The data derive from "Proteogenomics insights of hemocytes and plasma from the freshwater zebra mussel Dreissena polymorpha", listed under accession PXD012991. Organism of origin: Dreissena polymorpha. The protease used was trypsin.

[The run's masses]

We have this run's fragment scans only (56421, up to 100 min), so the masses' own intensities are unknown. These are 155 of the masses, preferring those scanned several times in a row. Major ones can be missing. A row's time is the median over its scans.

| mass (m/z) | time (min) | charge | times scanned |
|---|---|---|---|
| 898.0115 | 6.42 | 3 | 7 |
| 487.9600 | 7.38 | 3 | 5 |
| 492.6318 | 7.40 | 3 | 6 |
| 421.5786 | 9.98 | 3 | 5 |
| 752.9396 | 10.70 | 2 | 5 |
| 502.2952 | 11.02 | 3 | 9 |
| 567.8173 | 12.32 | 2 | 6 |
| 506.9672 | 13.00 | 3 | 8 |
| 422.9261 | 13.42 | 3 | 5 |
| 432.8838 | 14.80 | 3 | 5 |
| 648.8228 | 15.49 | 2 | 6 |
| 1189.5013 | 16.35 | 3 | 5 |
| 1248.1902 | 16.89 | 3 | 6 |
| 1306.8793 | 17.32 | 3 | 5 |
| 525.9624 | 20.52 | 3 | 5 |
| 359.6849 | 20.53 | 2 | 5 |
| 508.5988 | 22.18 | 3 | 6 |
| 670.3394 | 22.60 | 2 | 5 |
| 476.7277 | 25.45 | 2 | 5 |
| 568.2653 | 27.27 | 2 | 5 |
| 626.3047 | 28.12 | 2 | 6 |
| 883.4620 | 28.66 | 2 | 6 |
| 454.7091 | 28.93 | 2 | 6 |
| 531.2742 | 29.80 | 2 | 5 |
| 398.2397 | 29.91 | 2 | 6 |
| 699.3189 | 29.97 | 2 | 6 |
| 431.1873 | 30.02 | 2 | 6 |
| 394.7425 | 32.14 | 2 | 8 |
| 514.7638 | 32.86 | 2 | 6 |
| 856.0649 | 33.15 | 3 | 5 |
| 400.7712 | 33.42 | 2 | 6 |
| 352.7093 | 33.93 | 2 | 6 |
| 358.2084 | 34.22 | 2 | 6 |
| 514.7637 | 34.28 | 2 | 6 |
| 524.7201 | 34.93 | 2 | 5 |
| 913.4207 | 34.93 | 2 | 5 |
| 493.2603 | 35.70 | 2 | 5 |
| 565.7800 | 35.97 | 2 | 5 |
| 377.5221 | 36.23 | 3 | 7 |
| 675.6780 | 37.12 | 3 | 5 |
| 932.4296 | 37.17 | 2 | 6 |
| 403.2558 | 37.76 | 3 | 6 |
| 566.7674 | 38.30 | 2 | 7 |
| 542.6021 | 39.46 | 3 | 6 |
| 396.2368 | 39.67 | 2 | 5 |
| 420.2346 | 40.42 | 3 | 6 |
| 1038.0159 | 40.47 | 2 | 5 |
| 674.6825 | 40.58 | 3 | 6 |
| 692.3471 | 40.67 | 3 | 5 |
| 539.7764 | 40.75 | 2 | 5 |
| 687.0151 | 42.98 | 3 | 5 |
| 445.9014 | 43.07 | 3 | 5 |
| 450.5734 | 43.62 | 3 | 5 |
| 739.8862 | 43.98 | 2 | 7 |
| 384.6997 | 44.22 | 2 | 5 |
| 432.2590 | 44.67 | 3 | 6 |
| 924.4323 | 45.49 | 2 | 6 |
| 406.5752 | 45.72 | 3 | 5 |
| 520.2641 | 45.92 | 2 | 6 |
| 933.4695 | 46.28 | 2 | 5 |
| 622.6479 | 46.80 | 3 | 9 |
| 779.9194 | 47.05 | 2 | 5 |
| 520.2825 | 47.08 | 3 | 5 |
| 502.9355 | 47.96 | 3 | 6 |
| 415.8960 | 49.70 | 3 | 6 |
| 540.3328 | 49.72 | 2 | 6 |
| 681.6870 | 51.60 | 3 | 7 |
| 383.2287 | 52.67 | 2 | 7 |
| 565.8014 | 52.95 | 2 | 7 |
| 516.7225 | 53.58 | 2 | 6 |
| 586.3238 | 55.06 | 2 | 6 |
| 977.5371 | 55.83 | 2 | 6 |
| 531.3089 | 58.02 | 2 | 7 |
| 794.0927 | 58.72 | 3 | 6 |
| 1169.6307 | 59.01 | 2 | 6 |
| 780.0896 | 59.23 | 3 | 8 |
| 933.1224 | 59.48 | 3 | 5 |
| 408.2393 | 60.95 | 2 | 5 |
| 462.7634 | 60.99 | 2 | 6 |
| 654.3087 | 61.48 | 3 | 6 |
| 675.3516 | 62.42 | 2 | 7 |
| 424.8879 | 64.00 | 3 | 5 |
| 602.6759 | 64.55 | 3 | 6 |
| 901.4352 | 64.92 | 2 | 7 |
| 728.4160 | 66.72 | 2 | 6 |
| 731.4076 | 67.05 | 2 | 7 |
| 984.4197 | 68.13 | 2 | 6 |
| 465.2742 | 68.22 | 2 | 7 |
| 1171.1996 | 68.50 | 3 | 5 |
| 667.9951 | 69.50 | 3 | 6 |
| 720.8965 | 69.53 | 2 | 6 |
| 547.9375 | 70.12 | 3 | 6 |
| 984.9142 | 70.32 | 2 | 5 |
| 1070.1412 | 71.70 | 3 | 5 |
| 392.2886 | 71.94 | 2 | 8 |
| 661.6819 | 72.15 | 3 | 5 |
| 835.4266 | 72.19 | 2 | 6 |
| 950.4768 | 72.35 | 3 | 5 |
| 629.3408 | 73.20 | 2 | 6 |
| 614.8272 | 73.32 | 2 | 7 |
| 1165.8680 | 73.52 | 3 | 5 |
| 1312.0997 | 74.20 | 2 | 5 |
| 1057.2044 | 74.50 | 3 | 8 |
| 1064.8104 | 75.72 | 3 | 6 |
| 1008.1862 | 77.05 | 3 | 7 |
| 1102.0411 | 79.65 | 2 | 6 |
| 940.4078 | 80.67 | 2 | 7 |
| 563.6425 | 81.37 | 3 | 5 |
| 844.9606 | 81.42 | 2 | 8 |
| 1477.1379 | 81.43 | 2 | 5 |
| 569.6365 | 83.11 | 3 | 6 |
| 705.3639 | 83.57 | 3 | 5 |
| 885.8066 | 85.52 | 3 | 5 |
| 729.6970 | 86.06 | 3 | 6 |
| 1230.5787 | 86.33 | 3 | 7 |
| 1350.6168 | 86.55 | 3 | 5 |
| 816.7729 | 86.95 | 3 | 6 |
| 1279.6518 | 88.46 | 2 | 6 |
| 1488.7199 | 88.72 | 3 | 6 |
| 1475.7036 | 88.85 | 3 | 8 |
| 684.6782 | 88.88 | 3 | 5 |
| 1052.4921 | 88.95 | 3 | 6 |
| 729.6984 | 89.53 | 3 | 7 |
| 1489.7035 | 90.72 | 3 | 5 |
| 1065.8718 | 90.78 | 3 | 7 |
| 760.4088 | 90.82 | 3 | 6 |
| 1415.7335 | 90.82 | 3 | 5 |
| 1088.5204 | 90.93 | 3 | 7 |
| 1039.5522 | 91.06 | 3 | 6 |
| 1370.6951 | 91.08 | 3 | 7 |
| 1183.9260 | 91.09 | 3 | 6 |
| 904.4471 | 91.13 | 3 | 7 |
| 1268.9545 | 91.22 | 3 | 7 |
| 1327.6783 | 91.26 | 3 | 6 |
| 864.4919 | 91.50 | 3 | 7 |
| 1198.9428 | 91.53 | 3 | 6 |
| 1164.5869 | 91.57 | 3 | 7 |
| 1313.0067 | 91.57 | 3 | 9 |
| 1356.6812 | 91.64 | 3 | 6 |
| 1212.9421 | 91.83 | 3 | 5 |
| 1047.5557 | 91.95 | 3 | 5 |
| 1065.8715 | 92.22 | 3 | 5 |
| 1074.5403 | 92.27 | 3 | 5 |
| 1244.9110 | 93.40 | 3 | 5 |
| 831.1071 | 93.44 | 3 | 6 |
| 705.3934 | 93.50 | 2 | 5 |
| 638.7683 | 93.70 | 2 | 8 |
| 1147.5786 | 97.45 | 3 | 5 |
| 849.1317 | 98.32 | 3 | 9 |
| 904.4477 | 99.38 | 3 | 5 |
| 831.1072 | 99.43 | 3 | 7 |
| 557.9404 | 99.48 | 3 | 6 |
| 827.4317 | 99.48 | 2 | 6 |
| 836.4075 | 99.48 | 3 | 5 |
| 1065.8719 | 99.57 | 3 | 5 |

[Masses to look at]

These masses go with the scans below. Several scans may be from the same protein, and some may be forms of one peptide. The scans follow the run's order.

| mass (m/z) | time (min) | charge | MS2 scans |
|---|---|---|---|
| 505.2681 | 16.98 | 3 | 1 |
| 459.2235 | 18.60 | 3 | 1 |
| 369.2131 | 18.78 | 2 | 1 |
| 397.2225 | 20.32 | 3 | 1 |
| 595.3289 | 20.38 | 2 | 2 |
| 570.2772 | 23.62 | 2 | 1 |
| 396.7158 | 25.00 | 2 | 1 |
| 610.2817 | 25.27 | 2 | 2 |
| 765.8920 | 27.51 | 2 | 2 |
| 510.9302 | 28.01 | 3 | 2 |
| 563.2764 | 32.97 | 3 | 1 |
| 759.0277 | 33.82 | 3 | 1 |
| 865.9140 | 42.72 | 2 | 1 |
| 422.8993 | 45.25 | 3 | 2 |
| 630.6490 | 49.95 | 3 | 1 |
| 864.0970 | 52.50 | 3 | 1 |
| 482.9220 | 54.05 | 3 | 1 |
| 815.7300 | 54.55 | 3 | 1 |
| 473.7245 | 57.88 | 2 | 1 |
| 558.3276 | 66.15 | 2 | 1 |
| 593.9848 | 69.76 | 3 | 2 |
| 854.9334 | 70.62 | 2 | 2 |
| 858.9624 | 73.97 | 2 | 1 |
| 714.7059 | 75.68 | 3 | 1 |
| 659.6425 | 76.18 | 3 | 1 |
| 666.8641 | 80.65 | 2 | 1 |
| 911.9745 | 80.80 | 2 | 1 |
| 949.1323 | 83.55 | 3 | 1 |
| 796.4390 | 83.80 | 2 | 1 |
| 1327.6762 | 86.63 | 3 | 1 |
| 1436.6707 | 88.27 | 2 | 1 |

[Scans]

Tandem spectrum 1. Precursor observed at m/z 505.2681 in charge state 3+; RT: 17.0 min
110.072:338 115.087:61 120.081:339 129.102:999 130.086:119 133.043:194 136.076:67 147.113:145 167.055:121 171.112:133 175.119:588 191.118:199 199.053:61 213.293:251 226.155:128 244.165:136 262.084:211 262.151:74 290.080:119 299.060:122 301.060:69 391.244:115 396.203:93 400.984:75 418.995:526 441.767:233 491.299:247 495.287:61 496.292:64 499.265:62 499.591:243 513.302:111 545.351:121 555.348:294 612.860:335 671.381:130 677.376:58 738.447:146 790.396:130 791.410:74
Fragment matches: [(110.072, "immonium H"), (133.043, "a1"), (175.119, "y1"), (262.084, "a2"), (290.080, "b2"), (391.244, "y6(2+)"), (441.767, "y7(2+)"), (491.299, "y8(2+)"), (499.265, "parent-H2O(3+)"), (499.591, "parent-NH3(3+)"), (545.351, "y4"), (555.348, "y9(2+)"), (612.860, "y10(2+)"), (677.376, "y11(2+)")]
Candidates, best first:
1) C(cam)EDKVTHVTIRR [99%]

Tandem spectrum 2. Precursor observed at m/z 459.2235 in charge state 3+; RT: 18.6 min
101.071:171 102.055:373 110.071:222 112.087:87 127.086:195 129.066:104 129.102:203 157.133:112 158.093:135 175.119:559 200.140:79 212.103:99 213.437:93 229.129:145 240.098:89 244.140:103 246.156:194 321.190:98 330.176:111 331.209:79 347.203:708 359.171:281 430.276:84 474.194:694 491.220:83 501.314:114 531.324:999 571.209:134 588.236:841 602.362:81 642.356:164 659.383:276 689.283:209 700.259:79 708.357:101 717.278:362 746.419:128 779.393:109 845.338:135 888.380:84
Fragment matches: [(101.071, "immonium Q"), (102.055, "immonium E"), (112.087, "immonium R-NH3"), (158.093, "y1-NH3"), (175.119, "y1"), (229.129, "y2-NH3"), (244.140, "b2"), (246.156, "y2"), (321.190, "y6-H2O(2+)"), (330.176, "y3-NH3"), (347.203, "y3"), (359.171, "b3"), (474.194, "b4"), (531.324, "y5"), (571.209, "b5-NH3"), (588.236, "b5"), (642.356, "y6-NH3"), (659.383, "y6"), (689.283, "a6"), (700.259, "b6-NH3"), (717.278, "b6"), (845.338, "b7")]
Candidates, best first:
1) RSDDNEQALTAR [99%]

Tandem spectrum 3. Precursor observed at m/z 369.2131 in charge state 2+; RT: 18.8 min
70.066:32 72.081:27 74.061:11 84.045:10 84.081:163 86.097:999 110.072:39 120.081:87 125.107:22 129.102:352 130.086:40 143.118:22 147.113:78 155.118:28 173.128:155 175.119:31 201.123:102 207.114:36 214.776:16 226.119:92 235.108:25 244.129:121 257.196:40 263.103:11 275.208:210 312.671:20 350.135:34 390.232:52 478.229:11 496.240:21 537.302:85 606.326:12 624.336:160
Fragment matches: [(72.081, "immonium V"), (84.081, "immonium K-NH3"), (86.097, "immonium L/I"), (120.081, "immonium F"), (129.102, "y1-H2O"), (130.086, "y1-NH3"), (147.113, "y1"), (173.128, "a2"), (201.123, "b2"), (207.114, "internal SF-CO"), (226.119, "internal SGV-H2O"), (235.108, "internal SF"), (244.129, "internal SGV"), (312.671, "y6(2+)"), (390.232, "y4"), (537.302, "y5"), (606.326, "y6-H2O"), (624.336, "y6")]
Candidates, best first:
1) LSFSGVK [60%]
2) LSFVSGK [15%]

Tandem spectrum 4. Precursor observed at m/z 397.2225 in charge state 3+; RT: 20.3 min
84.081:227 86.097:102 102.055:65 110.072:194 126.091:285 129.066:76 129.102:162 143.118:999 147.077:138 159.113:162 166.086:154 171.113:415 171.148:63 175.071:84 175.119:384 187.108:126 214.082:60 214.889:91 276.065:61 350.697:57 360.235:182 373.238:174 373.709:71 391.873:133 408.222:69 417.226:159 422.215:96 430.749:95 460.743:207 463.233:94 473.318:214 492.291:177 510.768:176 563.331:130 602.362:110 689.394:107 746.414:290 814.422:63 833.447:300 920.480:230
Fragment matches: [(84.081, "immonium K-NH3"), (86.097, "immonium L/I"), (102.055, "immonium E"), (143.118, "a2"), (147.077, "internal SS-CO"), (159.113, "internal VS-CO"), (171.113, "b2"), (175.071, "internal SS"), (175.119, "y1"), (187.108, "internal VS"), (360.235, "y3"), (373.709, "y7(2+)"), (408.222, "y8-H2O(2+)"), (417.226, "y8(2+)"), (460.743, "y9(2+)"), (473.318, "y4"), (602.362, "y5"), (689.394, "y6"), (746.414, "y7"), (833.447, "y8"), (920.480, "y9")]
Candidates, best first:
1) AVVSSGSELGKR [99%]

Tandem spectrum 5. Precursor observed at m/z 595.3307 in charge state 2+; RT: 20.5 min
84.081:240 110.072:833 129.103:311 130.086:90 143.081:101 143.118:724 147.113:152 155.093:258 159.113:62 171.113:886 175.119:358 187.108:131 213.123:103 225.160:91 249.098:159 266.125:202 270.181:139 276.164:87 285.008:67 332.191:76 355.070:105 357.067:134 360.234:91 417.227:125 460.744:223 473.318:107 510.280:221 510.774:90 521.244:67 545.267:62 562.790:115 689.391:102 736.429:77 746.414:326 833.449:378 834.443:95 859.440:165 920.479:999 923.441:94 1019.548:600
Same neutral mass as scan 4, at another charge and at about the same time. The peaks in common include scan 4's y3, y4, y6, y7, y8, y8(2+), y9 and y9(2+).
Fragment matches: [(84.081, "immonium K-NH3"), (143.118, "a2"), (159.113, "internal VS-CO"), (171.113, "b2"), (175.119, "y1"), (187.108, "internal VS"), (270.181, "b3"), (360.234, "y3"), (417.227, "y8(2+)"), (460.744, "y9(2+)"), (473.318, "y4"), (510.280, "y10(2+)"), (689.391, "y6"), (746.414, "y7"), (833.449, "y8"), (920.479, "y9"), (1019.548, "y10")]
Candidates, best first:
1) AVVSSGSELGKR [99%]

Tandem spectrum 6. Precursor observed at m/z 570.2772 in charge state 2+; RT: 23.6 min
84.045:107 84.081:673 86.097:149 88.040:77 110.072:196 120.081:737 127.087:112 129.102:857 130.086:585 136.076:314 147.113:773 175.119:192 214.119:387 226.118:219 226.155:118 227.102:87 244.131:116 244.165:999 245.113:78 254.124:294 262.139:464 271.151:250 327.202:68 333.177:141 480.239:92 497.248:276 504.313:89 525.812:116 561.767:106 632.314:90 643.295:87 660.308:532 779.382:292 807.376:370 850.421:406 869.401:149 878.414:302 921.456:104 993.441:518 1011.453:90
Fragment matches: [(84.045, "immonium E-H2O"), (84.081, "immonium K-NH3"), (88.040, "immonium D"), (120.081, "immonium F"), (129.102, "y1-H2O"), (130.086, "y1-NH3"), (136.076, "immonium Y"), (147.113, "y1"), (227.102, "internal PE"), (244.131, "y2-H2O"), (245.113, "y2-NH3"), (254.124, "b2-NH3"), (262.139, "y2"), (271.151, "b2"), (333.177, "y3"), (497.248, "b4"), (561.767, "parent-NH3(2+)"), (632.314, "a5"), (660.308, "b5"), (779.382, "a6"), (807.376, "b6"), (850.421, "a7"), (869.401, "y7"), (878.414, "b7"), (993.441, "b8")]
Candidates, best first:
1) NRPEYFADK [99%]

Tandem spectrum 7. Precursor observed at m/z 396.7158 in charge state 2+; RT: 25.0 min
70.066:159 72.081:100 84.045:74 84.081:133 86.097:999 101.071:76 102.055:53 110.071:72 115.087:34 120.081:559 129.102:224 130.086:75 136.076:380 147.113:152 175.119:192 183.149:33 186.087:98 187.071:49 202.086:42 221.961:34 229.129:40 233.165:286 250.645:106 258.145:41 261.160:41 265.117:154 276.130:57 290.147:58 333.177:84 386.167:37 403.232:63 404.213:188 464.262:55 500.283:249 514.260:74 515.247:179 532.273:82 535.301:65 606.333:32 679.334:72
Fragment matches: [(84.045, "immonium E-H2O"), (84.081, "immonium K-NH3"), (86.097, "immonium L/I"), (101.071, "immonium Q"), (102.055, "immonium E"), (120.081, "immonium F"), (129.102, "y1-H2O"), (130.086, "y1-NH3"), (147.113, "y1"), (187.071, "internal GE"), (233.165, "a2"), (258.145, "y2-H2O"), (261.160, "b2"), (333.177, "y3"), (386.167, "internal QAGE"), (404.213, "y4"), (514.260, "y5-H2O"), (515.247, "y5-NH3"), (532.273, "y5"), (679.334, "y6")]
Candidates, best first:
1) LFQAGEK [95%]
Probably mixed in: GGAAAFAAR (2+), giving y1 175.119, b3 186.087, y4 464.262, y5 535.301, y6 606.333

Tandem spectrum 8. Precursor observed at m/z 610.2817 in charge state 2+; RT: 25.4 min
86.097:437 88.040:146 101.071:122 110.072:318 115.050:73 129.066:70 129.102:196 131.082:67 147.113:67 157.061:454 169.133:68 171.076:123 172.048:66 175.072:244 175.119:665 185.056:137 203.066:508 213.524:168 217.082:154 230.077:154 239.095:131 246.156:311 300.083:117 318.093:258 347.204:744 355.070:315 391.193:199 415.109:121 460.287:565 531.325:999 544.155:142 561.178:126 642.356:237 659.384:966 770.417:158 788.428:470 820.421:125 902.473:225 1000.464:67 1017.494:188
Relative to scan 2, this peptide measures about 156.10 Da lighter. The peaks in common include that scan's y1, y2, y3, y5 and y6. Shifted by that mass: that scan's b3 to 203.066 (b2 here), b4 to 318.093 (b3 here), b6 to 561.178 (b5 here).
Fragment matches: [(86.097, "immonium L/I"), (88.040, "immonium D"), (101.071, "immonium Q"), (175.072, "a2"), (175.119, "y1"), (185.056, "b2-H2O"), (203.066, "b2"), (230.077, "internal DN"), (246.156, "y2"), (300.083, "b3-H2O"), (318.093, "b3"), (347.204, "y3"), (415.109, "b4-NH3"), (460.287, "y4"), (531.325, "y5"), (544.155, "b5-NH3"), (561.178, "b5"), (642.356, "y6-NH3"), (659.384, "y6"), (770.417, "y7-H2O"), (788.428, "y7"), (902.473, "y8"), (1000.464, "y9-NH3"), (1017.494, "y9")]
Candidates, best first:
1) SDDNEQALTAR [99%]

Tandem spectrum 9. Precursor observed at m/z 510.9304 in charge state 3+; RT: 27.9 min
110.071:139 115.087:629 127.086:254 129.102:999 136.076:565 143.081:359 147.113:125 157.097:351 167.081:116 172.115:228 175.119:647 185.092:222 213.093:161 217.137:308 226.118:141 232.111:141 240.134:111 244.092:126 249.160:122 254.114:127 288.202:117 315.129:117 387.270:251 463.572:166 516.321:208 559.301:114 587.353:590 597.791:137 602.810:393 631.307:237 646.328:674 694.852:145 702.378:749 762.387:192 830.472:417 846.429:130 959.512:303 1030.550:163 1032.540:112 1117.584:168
Fragment matches: [(115.087, "a2"), (143.081, "b2"), (157.097, "internal PS-CO"), (167.081, "internal PS-H2O"), (175.119, "y1"), (185.092, "internal PS"), (240.134, "b3"), (288.202, "y2"), (387.270, "y3"), (463.572, "y13(3+)"), (559.301, "y10(2+)"), (587.353, "y5"), (602.810, "y11(2+)"), (646.328, "y12(2+)"), (694.852, "y13(2+)"), (702.378, "y6"), (830.472, "y7"), (959.512, "y8"), (1030.550, "y9"), (1117.584, "y10")]
Candidates, best first:
1) AAPSSSAEKDAEVIR [99%]

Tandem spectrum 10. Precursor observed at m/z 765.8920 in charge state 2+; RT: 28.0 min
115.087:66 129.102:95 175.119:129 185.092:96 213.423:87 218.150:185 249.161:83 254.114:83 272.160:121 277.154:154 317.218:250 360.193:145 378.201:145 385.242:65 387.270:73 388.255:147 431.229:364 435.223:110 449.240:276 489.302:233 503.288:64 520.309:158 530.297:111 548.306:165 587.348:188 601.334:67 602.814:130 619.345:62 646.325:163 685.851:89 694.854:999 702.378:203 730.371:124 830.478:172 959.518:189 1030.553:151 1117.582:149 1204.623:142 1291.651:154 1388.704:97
Same neutral mass as scan 9, at another charge and at about the same time. The peaks in common include that scan's y6, y7, y8, y9, y10, y11(2+), y12(2+) and y13(2+).
Fragment matches: [(115.087, "a2"), (175.119, "y1"), (185.092, "internal PS"), (387.270, "y3"), (587.348, "y5"), (602.814, "y11(2+)"), (646.325, "y12(2+)"), (685.851, "y13-H2O(2+)"), (694.854, "y13(2+)"), (702.378, "y6"), (730.371, "y14(2+)"), (830.478, "y7"), (959.518, "y8"), (1030.553, "y9"), (1117.582, "y10"), (1204.623, "y11"), (1291.651, "y12"), (1388.704, "y13")]
Candidates, best first:
1) AAPSSSAEKDAEVIR [99%]

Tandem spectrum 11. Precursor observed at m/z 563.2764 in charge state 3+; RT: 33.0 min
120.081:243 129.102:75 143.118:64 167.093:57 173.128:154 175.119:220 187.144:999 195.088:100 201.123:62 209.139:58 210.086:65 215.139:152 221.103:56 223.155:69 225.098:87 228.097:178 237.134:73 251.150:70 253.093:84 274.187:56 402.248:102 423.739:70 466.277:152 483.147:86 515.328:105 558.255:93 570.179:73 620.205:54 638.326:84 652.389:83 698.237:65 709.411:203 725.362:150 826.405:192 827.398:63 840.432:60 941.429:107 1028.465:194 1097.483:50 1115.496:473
Fragment matches: [(173.128, "internal SI-CO"), (175.119, "y1"), (187.144, "a2"), (201.123, "internal SI"), (215.139, "b2"), (466.277, "y3"), (558.255, "y10(2+)"), (638.326, "y5"), (725.362, "y6"), (826.405, "y7"), (941.429, "y8"), (1028.465, "y9"), (1097.483, "y10-H2O"), (1115.496, "y10")]
Candidates, best first:
1) TLGTSISSDTSGDYKR [99%]

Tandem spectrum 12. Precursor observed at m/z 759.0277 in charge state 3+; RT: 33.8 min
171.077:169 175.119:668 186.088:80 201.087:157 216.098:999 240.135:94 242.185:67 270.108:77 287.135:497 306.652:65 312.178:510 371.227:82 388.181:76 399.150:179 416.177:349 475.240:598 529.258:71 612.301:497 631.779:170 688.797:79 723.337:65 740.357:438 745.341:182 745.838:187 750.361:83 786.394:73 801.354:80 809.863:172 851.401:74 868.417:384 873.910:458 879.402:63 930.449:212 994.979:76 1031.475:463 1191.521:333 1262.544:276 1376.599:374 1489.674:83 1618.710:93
Fragment matches: [(175.119, "y1"), (186.088, "internal NA"), (201.087, "internal AE"), (216.098, "b2"), (242.185, "internal IK"), (270.108, "b3-NH3"), (287.135, "b3"), (306.652, "y4(2+)"), (312.178, "y2"), (371.227, "internal EIK"), (388.181, "a4"), (399.150, "b4-NH3"), (416.177, "b4"), (475.240, "y3"), (529.258, "b5"), (612.301, "y4"), (631.779, "y9(2+)"), (688.797, "y10(2+)"), (723.337, "y5-NH3"), (740.357, "y5"), (745.341, "y11(2+)"), (745.838, "y11(2+) isotope"), (786.394, "b7"), (801.354, "y12-NH3(2+)"), (809.863, "y12(2+)"), (851.401, "y6-NH3"), (868.417, "y6"), (873.910, "y13(2+)"), (930.449, "y14(2+)"), (994.979, "y15(2+)"), (1031.475, "y7"), (1191.521, "y8"), (1262.544, "y9"), (1376.599, "y10"), (1489.674, "y11"), (1618.710, "y12")]
Candidates, best first:
1) TNAEIKEINAC(cam)YQQHYHR [99%]

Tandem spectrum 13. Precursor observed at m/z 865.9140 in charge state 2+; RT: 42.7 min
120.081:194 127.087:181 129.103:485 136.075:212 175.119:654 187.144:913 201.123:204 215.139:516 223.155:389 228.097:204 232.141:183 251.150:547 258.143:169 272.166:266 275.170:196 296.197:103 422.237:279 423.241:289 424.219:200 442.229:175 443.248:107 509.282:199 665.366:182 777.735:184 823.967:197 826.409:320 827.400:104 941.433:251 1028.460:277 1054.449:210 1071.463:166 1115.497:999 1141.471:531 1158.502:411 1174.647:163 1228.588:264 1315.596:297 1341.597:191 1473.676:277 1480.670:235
Fragment matches: none made
Candidates, best first: no peptide assigned

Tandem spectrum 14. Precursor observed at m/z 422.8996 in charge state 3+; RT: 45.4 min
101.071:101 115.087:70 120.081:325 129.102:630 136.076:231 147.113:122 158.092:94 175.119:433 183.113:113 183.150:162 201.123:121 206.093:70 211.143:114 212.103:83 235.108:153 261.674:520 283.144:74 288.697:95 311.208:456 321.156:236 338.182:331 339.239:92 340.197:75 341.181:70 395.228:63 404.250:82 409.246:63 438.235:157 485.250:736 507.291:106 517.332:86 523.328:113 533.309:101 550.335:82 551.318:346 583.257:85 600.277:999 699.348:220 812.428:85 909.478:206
Fragment matches: [(101.071, "a1"), (120.081, "immonium F"), (136.076, "immonium Y"), (158.092, "y1-NH3"), (175.119, "y1"), (183.150, "internal PL-CO"), (211.143, "internal PL"), (212.103, "b2-H2O"), (321.156, "y2-NH3"), (338.182, "y2"), (339.239, "internal KPL"), (340.197, "b3-H2O"), (341.181, "b3-NH3"), (438.235, "b4-NH3"), (485.250, "y3"), (550.335, "b5-H2O"), (551.318, "b5-NH3"), (600.277, "y4"), (699.348, "y5"), (812.428, "y6"), (909.478, "y7")]
Candidates, best first:
1) QTKPLVDFYR [99%]

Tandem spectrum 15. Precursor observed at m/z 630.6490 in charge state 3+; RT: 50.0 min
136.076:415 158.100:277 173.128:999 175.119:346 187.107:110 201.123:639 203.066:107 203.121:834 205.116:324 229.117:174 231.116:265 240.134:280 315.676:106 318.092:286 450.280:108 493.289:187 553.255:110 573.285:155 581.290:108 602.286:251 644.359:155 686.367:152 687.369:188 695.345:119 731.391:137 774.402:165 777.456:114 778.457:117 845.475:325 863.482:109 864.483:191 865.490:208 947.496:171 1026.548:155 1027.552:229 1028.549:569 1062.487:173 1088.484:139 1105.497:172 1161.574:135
Fragment matches: [(173.128, "a2"), (175.119, "y1"), (201.123, "b2"), (315.676, "y4(2+)"), (493.289, "y3"), (553.255, "y9(2+)"), (573.285, "b5"), (602.286, "b11(2+)"), (686.367, "b6"), (687.369, "y5"), (774.402, "y6"), (1088.484, "y9-NH3"), (1105.497, "y9")]
Candidates, best first:
1) SLEKDIVDDTSGHFK(carb)R [90%]

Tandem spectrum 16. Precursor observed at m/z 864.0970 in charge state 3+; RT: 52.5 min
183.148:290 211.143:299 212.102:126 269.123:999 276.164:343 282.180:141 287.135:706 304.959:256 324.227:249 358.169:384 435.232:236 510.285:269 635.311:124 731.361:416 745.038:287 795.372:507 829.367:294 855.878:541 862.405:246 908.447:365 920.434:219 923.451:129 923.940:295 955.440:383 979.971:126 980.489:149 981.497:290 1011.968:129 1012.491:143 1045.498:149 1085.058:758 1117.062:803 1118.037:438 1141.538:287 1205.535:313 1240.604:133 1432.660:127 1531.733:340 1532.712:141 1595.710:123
Fragment matches: [(183.148, "internal PL-CO"), (211.143, "internal PL"), (269.123, "b3-H2O"), (282.180, "internal APL"), (287.135, "b3"), (324.227, "internal PLL"), (358.169, "b4"), (435.232, "y3"), (510.285, "internal PLLAD"), (635.311, "b12-NH3(2+)"), (731.361, "y7-CH4SO"), (795.372, "y7"), (862.405, "y14(2+)"), (908.447, "y8"), (955.440, "y16(2+)"), (1011.968, "y17(2+)"), (1012.491, "b19-NH3(2+)"), (1045.498, "y9"), (1085.058, "y19-CH4SO(2+)"), (1117.062, "y19(2+)"), (1141.538, "y10-CH4SO"), (1205.535, "y10"), (1240.604, "y11-CH4SO"), (1432.660, "y12"), (1595.710, "y13")]
Candidates, best first:
1) GTQAPLLADKYQVC(cam)HLSTGDM(ox)LR [99%]

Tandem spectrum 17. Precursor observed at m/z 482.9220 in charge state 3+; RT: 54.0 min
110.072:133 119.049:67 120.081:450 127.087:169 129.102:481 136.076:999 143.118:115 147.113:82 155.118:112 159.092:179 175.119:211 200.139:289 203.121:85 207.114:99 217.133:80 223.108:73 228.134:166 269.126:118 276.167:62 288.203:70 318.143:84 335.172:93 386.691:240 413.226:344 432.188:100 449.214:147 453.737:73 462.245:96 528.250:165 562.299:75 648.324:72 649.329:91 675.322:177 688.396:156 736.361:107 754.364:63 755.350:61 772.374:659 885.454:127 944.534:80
Fragment matches: [(110.072, "immonium H"), (120.081, "immonium F"), (136.076, "immonium Y"), (175.119, "y1"), (200.139, "internal NI-CO"), (207.114, "y3(2+)"), (228.134, "internal NI"), (276.167, "y2"), (318.143, "b2-NH3"), (335.172, "b2"), (386.691, "y6(2+)"), (413.226, "y3"), (432.188, "b3-NH3"), (449.214, "b3"), (528.250, "y4"), (562.299, "b4"), (675.322, "y5"), (754.364, "y6-H2O"), (755.350, "y6-NH3"), (772.374, "y6"), (885.454, "y7")]
Candidates, best first:
1) YK(carb)NILPFDHTR [50%]
2) (carb)-YKNILPFDHTR [40%]

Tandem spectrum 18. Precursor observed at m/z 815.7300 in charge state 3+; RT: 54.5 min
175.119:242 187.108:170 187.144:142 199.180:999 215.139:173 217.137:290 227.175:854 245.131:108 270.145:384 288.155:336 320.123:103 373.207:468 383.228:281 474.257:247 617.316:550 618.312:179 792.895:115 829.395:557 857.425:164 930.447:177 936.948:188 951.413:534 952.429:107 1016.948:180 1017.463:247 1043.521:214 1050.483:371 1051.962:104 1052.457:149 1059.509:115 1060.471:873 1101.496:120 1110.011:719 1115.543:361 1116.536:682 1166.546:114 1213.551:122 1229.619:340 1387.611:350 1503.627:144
Fragment matches: [(175.119, "y1"), (187.108, "internal VS"), (187.144, "internal LT-CO"), (199.180, "a2"), (215.139, "internal LT"), (227.175, "b2"), (245.131, "y3(2+)"), (617.316, "y4"), (792.895, "y13(2+)"), (829.395, "y6"), (857.425, "b15(2+)"), (930.447, "y7"), (936.948, "y15(2+)"), (1016.948, "y16(2+)"), (1043.521, "y8"), (1051.962, "y17-NH3(2+)"), (1052.457, "y17-NH3(2+) isotope"), (1060.471, "y17(2+)"), (1101.496, "y18-NH3(2+)"), (1110.011, "y18(2+)"), (1166.546, "y19(2+)")]
Candidates, best first:
1) LLVSC(cam)C(cam)QANRAELTPDQWQR [99%]
Probably mixed in: MISSYVGENAEFER (2+), giving y8 951.413, y9 1050.483, y10 1213.551, y12 1387.611

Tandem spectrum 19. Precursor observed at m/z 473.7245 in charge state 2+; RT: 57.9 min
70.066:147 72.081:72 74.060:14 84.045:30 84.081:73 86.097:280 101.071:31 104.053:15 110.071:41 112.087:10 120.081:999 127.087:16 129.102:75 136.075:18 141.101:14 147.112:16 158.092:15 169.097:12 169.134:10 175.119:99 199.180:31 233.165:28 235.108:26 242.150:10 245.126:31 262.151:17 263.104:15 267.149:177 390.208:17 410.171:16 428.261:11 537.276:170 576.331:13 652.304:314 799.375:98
Fragment matches: [(84.045, "immonium Q-NH3"), (101.071, "immonium Q"), (112.087, "immonium R-NH3"), (120.081, "immonium F"), (158.092, "y1-NH3"), (175.119, "y1"), (235.108, "internal FD-CO"), (245.126, "y2-NH3"), (262.151, "y2"), (263.104, "internal FD"), (267.149, "a2"), (390.208, "y3"), (410.171, "b3"), (537.276, "y4"), (652.304, "y5"), (799.375, "y6")]
Candidates, best first:
1) FFDFQSR [99%]

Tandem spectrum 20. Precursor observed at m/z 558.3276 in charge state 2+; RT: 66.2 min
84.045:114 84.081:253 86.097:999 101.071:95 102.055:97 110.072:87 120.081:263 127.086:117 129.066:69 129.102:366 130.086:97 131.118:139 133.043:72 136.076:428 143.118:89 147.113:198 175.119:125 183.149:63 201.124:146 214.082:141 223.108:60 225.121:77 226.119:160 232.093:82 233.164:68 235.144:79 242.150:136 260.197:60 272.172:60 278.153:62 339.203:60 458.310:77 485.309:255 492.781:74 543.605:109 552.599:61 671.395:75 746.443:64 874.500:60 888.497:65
Fragment matches: [(84.045, "immonium E-H2O"), (84.081, "immonium K-NH3"), (86.097, "immonium L/I"), (101.071, "immonium Q"), (102.055, "immonium E"), (129.102, "y1-H2O"), (130.086, "y1-NH3"), (147.113, "y1"), (225.121, "b2-NH3"), (242.150, "b2"), (278.153, "y2"), (492.781, "y8-H2O(2+)"), (746.443, "y6"), (874.500, "y7")]
Candidates, best first:
1) IQQLELLMK [98%]

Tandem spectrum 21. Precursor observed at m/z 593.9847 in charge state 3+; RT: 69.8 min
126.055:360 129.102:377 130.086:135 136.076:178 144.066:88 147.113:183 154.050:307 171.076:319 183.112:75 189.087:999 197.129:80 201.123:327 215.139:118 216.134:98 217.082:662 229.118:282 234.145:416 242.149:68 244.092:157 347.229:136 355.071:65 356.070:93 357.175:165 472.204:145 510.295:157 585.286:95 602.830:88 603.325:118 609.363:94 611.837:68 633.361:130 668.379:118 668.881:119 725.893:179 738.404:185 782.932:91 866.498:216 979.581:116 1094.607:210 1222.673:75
Fragment matches: [(129.102, "y1-H2O"), (130.086, "y1-NH3"), (136.076, "immonium Y"), (147.113, "y1"), (183.112, "internal LS-H2O"), (189.087, "a2"), (201.123, "internal LS"), (216.134, "y2-H2O"), (217.082, "b2"), (229.118, "internal ID"), (234.145, "y2"), (242.149, "internal LQ"), (244.092, "internal QD"), (347.229, "y3"), (357.175, "internal DLQ"), (472.204, "internal DLQD"), (510.295, "y4"), (602.830, "y10-H2O(2+)"), (603.325, "y10-NH3(2+)"), (609.363, "y5"), (611.837, "y10(2+)"), (668.379, "y11(2+)"), (668.881, "y11(2+) isotope"), (725.893, "y12(2+)"), (738.404, "y6"), (866.498, "y7"), (979.581, "y8"), (1094.607, "y9"), (1222.673, "y10")]
Candidates, best first:
1) SEIDLQDIKEVYLSK [99%]

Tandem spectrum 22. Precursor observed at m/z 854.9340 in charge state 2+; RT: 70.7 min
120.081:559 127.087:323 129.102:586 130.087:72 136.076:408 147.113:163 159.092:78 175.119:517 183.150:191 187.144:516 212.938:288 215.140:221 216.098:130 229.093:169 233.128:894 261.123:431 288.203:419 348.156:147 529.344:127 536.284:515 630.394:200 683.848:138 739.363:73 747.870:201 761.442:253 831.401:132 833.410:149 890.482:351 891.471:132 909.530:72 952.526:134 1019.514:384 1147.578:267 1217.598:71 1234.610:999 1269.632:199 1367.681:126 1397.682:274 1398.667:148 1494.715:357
Fragment matches: [(136.076, "immonium Y"), (175.119, "y1"), (187.144, "a2"), (215.140, "b2"), (216.098, "internal SQ"), (233.128, "internal PY-CO"), (261.123, "internal PY"), (288.203, "y2"), (348.156, "internal PYS"), (529.344, "y4"), (630.394, "y5"), (739.363, "y12-NH3(2+)"), (747.870, "y12(2+)"), (761.442, "y6"), (890.482, "y7"), (1019.514, "y8"), (1147.578, "y9"), (1217.598, "y10-NH3"), (1234.610, "y10"), (1397.682, "y11"), (1494.715, "y12")]
Candidates, best first:
1) TLPYSQEEMTQILR [99%]

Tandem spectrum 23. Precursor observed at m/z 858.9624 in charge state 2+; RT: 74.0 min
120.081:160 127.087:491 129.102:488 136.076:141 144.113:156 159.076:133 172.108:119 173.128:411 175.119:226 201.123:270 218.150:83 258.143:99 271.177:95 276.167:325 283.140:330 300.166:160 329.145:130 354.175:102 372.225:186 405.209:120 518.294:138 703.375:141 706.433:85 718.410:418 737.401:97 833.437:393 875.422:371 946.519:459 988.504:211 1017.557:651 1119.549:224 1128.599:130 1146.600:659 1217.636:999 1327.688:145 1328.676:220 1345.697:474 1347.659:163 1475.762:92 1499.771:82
Fragment matches: [(173.128, "a2"), (175.119, "y1"), (201.123, "b2"), (271.177, "internal VK(carb)"), (276.167, "y2"), (300.166, "internal K(carb)Q"), (329.145, "internal QAE"), (372.225, "b3"), (405.209, "y3"), (518.294, "y4"), (718.410, "y6"), (833.437, "y7"), (946.519, "y8"), (1017.557, "y9"), (1128.599, "y10-H2O"), (1146.600, "y10"), (1217.636, "y11"), (1327.688, "y12-H2O"), (1328.676, "y12-NH3"), (1345.697, "y12"), (1499.771, "y13-NH3")]
Candidates, best first:
1) TVK(carb)QAEALDSLLETR [90%]

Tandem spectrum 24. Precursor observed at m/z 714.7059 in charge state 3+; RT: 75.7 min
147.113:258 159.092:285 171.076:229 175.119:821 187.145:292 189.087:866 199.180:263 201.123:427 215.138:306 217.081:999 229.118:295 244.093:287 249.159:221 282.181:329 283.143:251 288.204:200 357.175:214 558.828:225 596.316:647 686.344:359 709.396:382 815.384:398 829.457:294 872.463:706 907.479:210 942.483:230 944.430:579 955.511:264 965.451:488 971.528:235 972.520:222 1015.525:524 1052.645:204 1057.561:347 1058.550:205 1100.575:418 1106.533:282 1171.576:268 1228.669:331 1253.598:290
Relative to scan 21, this peptide measures about 362.16 Da heavier. The peaks in common include scan 21's b2. Shifted by that mass: scan 21's y2 to 596.316 (y4 here), y3 to 709.396 (y5 here), y4 to 872.463 (y6 here), y5 to 971.528 (y7 here), y6 to 1100.575 (y8 here).
Fragment matches: [(175.119, "y1"), (189.087, "a2"), (201.123, "internal LS"), (217.081, "b2"), (229.118, "internal ID"), (244.093, "internal QD"), (357.175, "internal DLQ"), (596.316, "y4"), (686.344, "b6"), (709.396, "y5"), (872.463, "y6"), (971.528, "y7"), (1100.575, "y8"), (1171.576, "b10"), (1228.669, "y9")]
Candidates, best first:
1) SEIDLQDIKEVYLSK(carb)YR [90%]

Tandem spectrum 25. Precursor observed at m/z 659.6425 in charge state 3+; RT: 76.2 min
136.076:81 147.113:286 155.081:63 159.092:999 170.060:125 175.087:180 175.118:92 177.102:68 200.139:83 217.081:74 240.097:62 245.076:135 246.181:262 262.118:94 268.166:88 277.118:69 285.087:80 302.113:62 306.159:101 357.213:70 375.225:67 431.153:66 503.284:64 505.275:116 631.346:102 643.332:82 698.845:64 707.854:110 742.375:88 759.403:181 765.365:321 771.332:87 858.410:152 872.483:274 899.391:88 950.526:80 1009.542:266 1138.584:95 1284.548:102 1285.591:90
Fragment matches: [(147.113, "y1"), (159.092, "immonium W"), (217.081, "internal DE-CO"), (245.076, "internal DE"), (246.181, "y2"), (262.118, "b3"), (277.118, "internal EF"), (302.113, "internal WD"), (357.213, "y3-H2O"), (375.225, "y3"), (431.153, "internal WDE"), (503.284, "y4"), (505.275, "y8(2+)"), (631.346, "y5"), (643.332, "y10(2+)"), (698.845, "y11-H2O(2+)"), (707.854, "y11(2+)"), (742.375, "y6-NH3"), (759.403, "y6"), (765.365, "y12(2+)"), (858.410, "y13(2+)"), (872.483, "y7"), (1009.542, "y8"), (1138.584, "y9")]
Candidates, best first:
1) GGFWDEFEHLQQQEVK [99%]

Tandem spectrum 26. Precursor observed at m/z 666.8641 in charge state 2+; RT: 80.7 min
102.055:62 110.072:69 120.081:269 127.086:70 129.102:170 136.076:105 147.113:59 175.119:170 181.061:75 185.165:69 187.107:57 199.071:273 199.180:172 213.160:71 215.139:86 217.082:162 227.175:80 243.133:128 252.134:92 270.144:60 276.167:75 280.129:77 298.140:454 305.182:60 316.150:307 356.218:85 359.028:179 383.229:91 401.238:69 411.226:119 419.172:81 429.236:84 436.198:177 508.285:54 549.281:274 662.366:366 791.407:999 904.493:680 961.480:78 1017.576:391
Fragment matches: [(102.055, "a1"), (175.119, "y1"), (185.165, "internal VL-CO"), (187.107, "internal SV"), (199.071, "b2-H2O"), (199.180, "internal LI-CO"), (213.160, "internal VL"), (215.139, "internal IE-CO"), (217.082, "b2"), (227.175, "internal LI"), (243.133, "internal IE"), (276.167, "y2"), (298.140, "b3-H2O"), (316.150, "b3"), (356.218, "internal LIE"), (401.238, "a4"), (411.226, "b4-H2O"), (419.172, "y3-NH3"), (429.236, "b4"), (436.198, "y3"), (549.281, "y4"), (662.366, "y5"), (791.407, "y6"), (904.493, "y7"), (1017.576, "y8")]
Candidates, best first:
1) ESVLIEILC(cam)TR [99%]

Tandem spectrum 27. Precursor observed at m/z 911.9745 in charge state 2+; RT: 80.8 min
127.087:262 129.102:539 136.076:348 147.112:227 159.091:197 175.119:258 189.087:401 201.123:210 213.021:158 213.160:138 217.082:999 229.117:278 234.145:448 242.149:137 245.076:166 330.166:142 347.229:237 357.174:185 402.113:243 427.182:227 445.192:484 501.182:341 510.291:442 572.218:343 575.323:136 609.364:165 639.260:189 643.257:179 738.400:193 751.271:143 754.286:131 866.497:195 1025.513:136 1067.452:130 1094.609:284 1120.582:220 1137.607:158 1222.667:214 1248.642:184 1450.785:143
Fragment matches: none made
Candidates, best first: no reliable match

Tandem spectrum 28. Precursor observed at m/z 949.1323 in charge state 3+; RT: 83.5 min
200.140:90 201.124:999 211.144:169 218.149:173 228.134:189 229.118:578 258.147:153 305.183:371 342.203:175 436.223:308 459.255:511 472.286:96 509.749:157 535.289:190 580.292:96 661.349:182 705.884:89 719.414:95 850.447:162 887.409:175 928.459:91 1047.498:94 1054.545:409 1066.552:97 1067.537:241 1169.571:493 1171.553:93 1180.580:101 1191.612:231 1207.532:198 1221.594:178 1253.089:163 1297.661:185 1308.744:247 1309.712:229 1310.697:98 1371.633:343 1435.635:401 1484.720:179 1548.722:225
Fragment matches: [(200.140, "y2-H2O"), (201.124, "a2"), (218.149, "y2"), (229.118, "b2"), (305.183, "y3"), (342.203, "b3"), (436.223, "y4"), (535.289, "y5"), (705.884, "y13(2+)"), (719.414, "y7"), (850.447, "y8"), (887.409, "b16-H2O(2+)"), (1054.545, "y10"), (1169.571, "y11"), (1297.661, "y12"), (1371.633, "b13-CH4SO"), (1435.635, "b13"), (1484.720, "b14-CH4SO"), (1548.722, "b14")]
Candidates, best first:
1) DILSSIDREM(ox)SGDLKDGFMALVMSAK [90%]

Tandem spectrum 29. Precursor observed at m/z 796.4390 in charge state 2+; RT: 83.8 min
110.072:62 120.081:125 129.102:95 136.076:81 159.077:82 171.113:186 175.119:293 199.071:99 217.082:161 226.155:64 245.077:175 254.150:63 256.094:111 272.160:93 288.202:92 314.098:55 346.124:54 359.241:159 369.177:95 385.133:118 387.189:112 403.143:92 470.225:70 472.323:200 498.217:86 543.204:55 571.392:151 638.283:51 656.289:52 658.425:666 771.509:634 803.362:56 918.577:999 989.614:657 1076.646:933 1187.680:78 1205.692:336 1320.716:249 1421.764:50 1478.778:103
Fragment matches: [(120.081, "immonium F"), (159.077, "internal GT"), (171.113, "b2"), (175.119, "y1"), (199.071, "internal TD-H2O"), (217.082, "internal TD"), (245.077, "internal DE"), (254.150, "b3-H2O"), (272.160, "b3"), (288.202, "y2"), (346.124, "internal TDE"), (359.241, "y3"), (369.177, "b4-H2O"), (387.189, "b4"), (403.143, "internal GTDE"), (472.323, "y4"), (498.217, "b5-H2O"), (571.392, "y5"), (656.289, "b7-H2O"), (658.425, "y6"), (771.509, "y7"), (803.362, "b8-H2O"), (918.577, "y8"), (989.614, "y9"), (1076.646, "y10"), (1187.680, "y11-H2O"), (1205.692, "y11"), (1320.716, "y12"), (1421.764, "y13"), (1478.778, "y14")]
Candidates, best first:
1) LGTDESAFLSVLAIR [99%]

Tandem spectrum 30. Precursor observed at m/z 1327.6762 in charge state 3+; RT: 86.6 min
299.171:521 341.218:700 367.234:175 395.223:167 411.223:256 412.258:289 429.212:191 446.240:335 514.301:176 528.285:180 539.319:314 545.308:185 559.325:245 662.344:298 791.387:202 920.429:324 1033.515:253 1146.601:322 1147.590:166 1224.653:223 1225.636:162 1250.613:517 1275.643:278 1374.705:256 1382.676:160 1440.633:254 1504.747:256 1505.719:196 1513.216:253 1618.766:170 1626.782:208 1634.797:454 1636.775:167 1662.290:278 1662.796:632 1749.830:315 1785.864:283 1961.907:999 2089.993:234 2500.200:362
Fragment matches: [(299.171, "internal NLA"), (341.218, "b3"), (395.223, "b4-NH3"), (411.223, "internal PALE"), (412.258, "b4"), (446.240, "internal NLAF"), (539.319, "internal PALEK"), (559.325, "b5"), (662.344, "y5"), (791.387, "y6"), (920.429, "y7"), (1033.515, "y8"), (1146.601, "y9"), (1250.613, "y21(2+)"), (1275.643, "y10"), (1374.705, "y11"), (1382.676, "y23(2+)"), (1513.216, "y25(2+)"), (1626.782, "y27(2+)"), (1634.797, "y13"), (1662.290, "y28(2+)"), (1662.796, "y28(2+) isotope"), (1749.830, "y14"), (1961.907, "y16"), (2089.993, "y17"), (2500.200, "y21")]
Candidates, best first:
1) LNLAFVANLFNTYPALEKPDDMEVELIEETREEK [90%]

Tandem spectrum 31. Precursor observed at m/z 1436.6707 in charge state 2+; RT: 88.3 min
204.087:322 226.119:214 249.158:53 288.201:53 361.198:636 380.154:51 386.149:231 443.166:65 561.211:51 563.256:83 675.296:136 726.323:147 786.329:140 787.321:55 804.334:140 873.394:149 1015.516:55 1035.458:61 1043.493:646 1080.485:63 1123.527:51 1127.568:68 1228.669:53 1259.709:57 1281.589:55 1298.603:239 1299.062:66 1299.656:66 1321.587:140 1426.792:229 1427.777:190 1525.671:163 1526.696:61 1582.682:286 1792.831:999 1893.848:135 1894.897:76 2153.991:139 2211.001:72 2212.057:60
Fragment matches: [(226.119, "internal PQ"), (249.158, "a2"), (361.198, "y2"), (386.149, "internal PQC(cam)"), (563.256, "y4"), (726.323, "y5"), (873.394, "y6"), (1043.493, "y8"), (1080.485, "b9"), (1298.603, "y22(2+)"), (1321.587, "y10"), (1525.671, "y12"), (1582.682, "y13"), (1792.831, "y15"), (1893.848, "y16"), (2153.991, "y18"), (2211.001, "y19")]
Candidates, best first:
1) LYPQC(cam)GPYTPLGGFYDGLFYSDWR [90%]

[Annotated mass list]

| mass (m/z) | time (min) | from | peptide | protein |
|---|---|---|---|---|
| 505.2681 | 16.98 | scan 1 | C(cam)EDKVTHVTIRR | protein-tyrosine-phosphatase (A0A9D4IZN8) |
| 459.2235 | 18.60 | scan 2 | RSDDNEQALTAR | Adenylate kinase (A0A9D4NPM8) |
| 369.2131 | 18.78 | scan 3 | LSFSGVK (uncertain) | - |
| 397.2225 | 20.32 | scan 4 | AVVSSGSELGKR | Adenylate kinase (A0A9D4NPM8) |
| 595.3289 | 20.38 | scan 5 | AVVSSGSELGKR | Adenylate kinase (A0A9D4NPM8) |
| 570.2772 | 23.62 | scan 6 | NRPEYFADK | Annexin (A0A9D4RP24) |
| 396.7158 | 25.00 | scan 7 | LFQAGEK | Annexin (A0A9D4RP24) |
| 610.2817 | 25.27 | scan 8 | SDDNEQALTAR | Adenylate kinase (A0A9D4NPM8) |
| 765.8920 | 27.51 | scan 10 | AAPSSSAEKDAEVIR | Annexin (A0A9D4RP24) |
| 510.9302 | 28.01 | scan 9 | AAPSSSAEKDAEVIR | Annexin (A0A9D4RP24) |
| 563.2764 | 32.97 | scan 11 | TLGTSISSDTSGDYKR | Annexin (A0A9D4RP24) |
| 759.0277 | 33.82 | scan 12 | TNAEIKEINAC(cam)YQQHYHR | Annexin (A0A9D4RP24) |
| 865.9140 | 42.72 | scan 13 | unlabelled | - |
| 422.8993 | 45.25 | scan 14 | QTKPLVDFYR | Adenylate kinase (A0A9D4NPM8) |
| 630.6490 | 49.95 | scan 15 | SLEKDIVDDTSGHFK(carb)R | Annexin (A0A9D4RP24) |
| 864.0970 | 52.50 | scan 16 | GTQAPLLADKYQVC(cam)HLSTGDM(ox)LR | Adenylate kinase (A0A9D4NPM8) |
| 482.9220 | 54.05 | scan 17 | YK(carb)NILPFDHTR (site uncertain) | protein-tyrosine-phosphatase (A0A9D4IZN8) |
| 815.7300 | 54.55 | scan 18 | LLVSC(cam)C(cam)QANRAELTPDQWQR | Annexin (A0A9D4RP24) |
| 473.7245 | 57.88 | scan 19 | FFDFQSR | SH3 and PX domain-containing protein 2A (A0A9D3YVC5) |
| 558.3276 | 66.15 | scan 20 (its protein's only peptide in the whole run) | IQQLELLMK | BHLH domain-containing protein (A0A9D4MQZ1) (rests on one peptide) |
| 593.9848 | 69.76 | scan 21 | SEIDLQDIKEVYLSK | Annexin (A0A9D4RP24) |
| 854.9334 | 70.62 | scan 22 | TLPYSQEEMTQILR | RuvB-like helicase (A0A9D4JLG3) |
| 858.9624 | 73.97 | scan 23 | TVK(carb)QAEALDSLLETR | Adenylate kinase (A0A9D4NPM8) |
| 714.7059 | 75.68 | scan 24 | SEIDLQDIKEVYLSK(carb)YR | Annexin (A0A9D4RP24) |
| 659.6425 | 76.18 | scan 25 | GGFWDEFEHLQQQEVK | protein-tyrosine-phosphatase (A0A9D4IZN8) |
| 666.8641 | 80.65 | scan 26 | ESVLIEILC(cam)TR | Annexin (A0A9D4RP24) |
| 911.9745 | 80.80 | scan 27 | unlabelled | - |
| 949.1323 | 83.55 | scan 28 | DILSSIDREM(ox)SGDLKDGFMALVMSAK | Annexin (A0A9D4RP24) |
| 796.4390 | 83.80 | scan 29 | LGTDESAFLSVLAIR | Annexin (A0A9D4RP24) |
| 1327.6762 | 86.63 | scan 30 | LNLAFVANLFNTYPALEKPDDMEVELIEETREEK | Uncharacterized protein (A0A9D4RXI0) |
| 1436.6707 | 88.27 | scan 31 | LYPQC(cam)GPYTPLGGFYDGLFYSDWR | Fibrinogen C-terminal domain-containing protein (A0A9D4DC24) |

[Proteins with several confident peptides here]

- Scans 1, 17 and 25: 3 peptides of protein-tyrosine-phosphatase (DPMN_168460, A0A9D4IZN8). These scans cover residues 107-118, 195-210 and 229-239 of its 649 residues.
- Scans 2, 4, 5, 8, 14, 16 and 23: 6 peptides of Adenylate kinase (DPMN_022635, A0A9D4NPM8). These scans cover residues 25-59, 100-114, 171-182 and 189-198 of its 244 residues.
- Scans 6, 7, 9, 10, 11, 12, 15, 18, 21, 24, 26, 28 and 29: 12 peptides of Annexin (DPMN_036687, A0A9D4RP24). These scans cover residues 10-24, 106-170, 192-198, 200-214, 233-267, 290-306 and 308-323 of its 331 residues.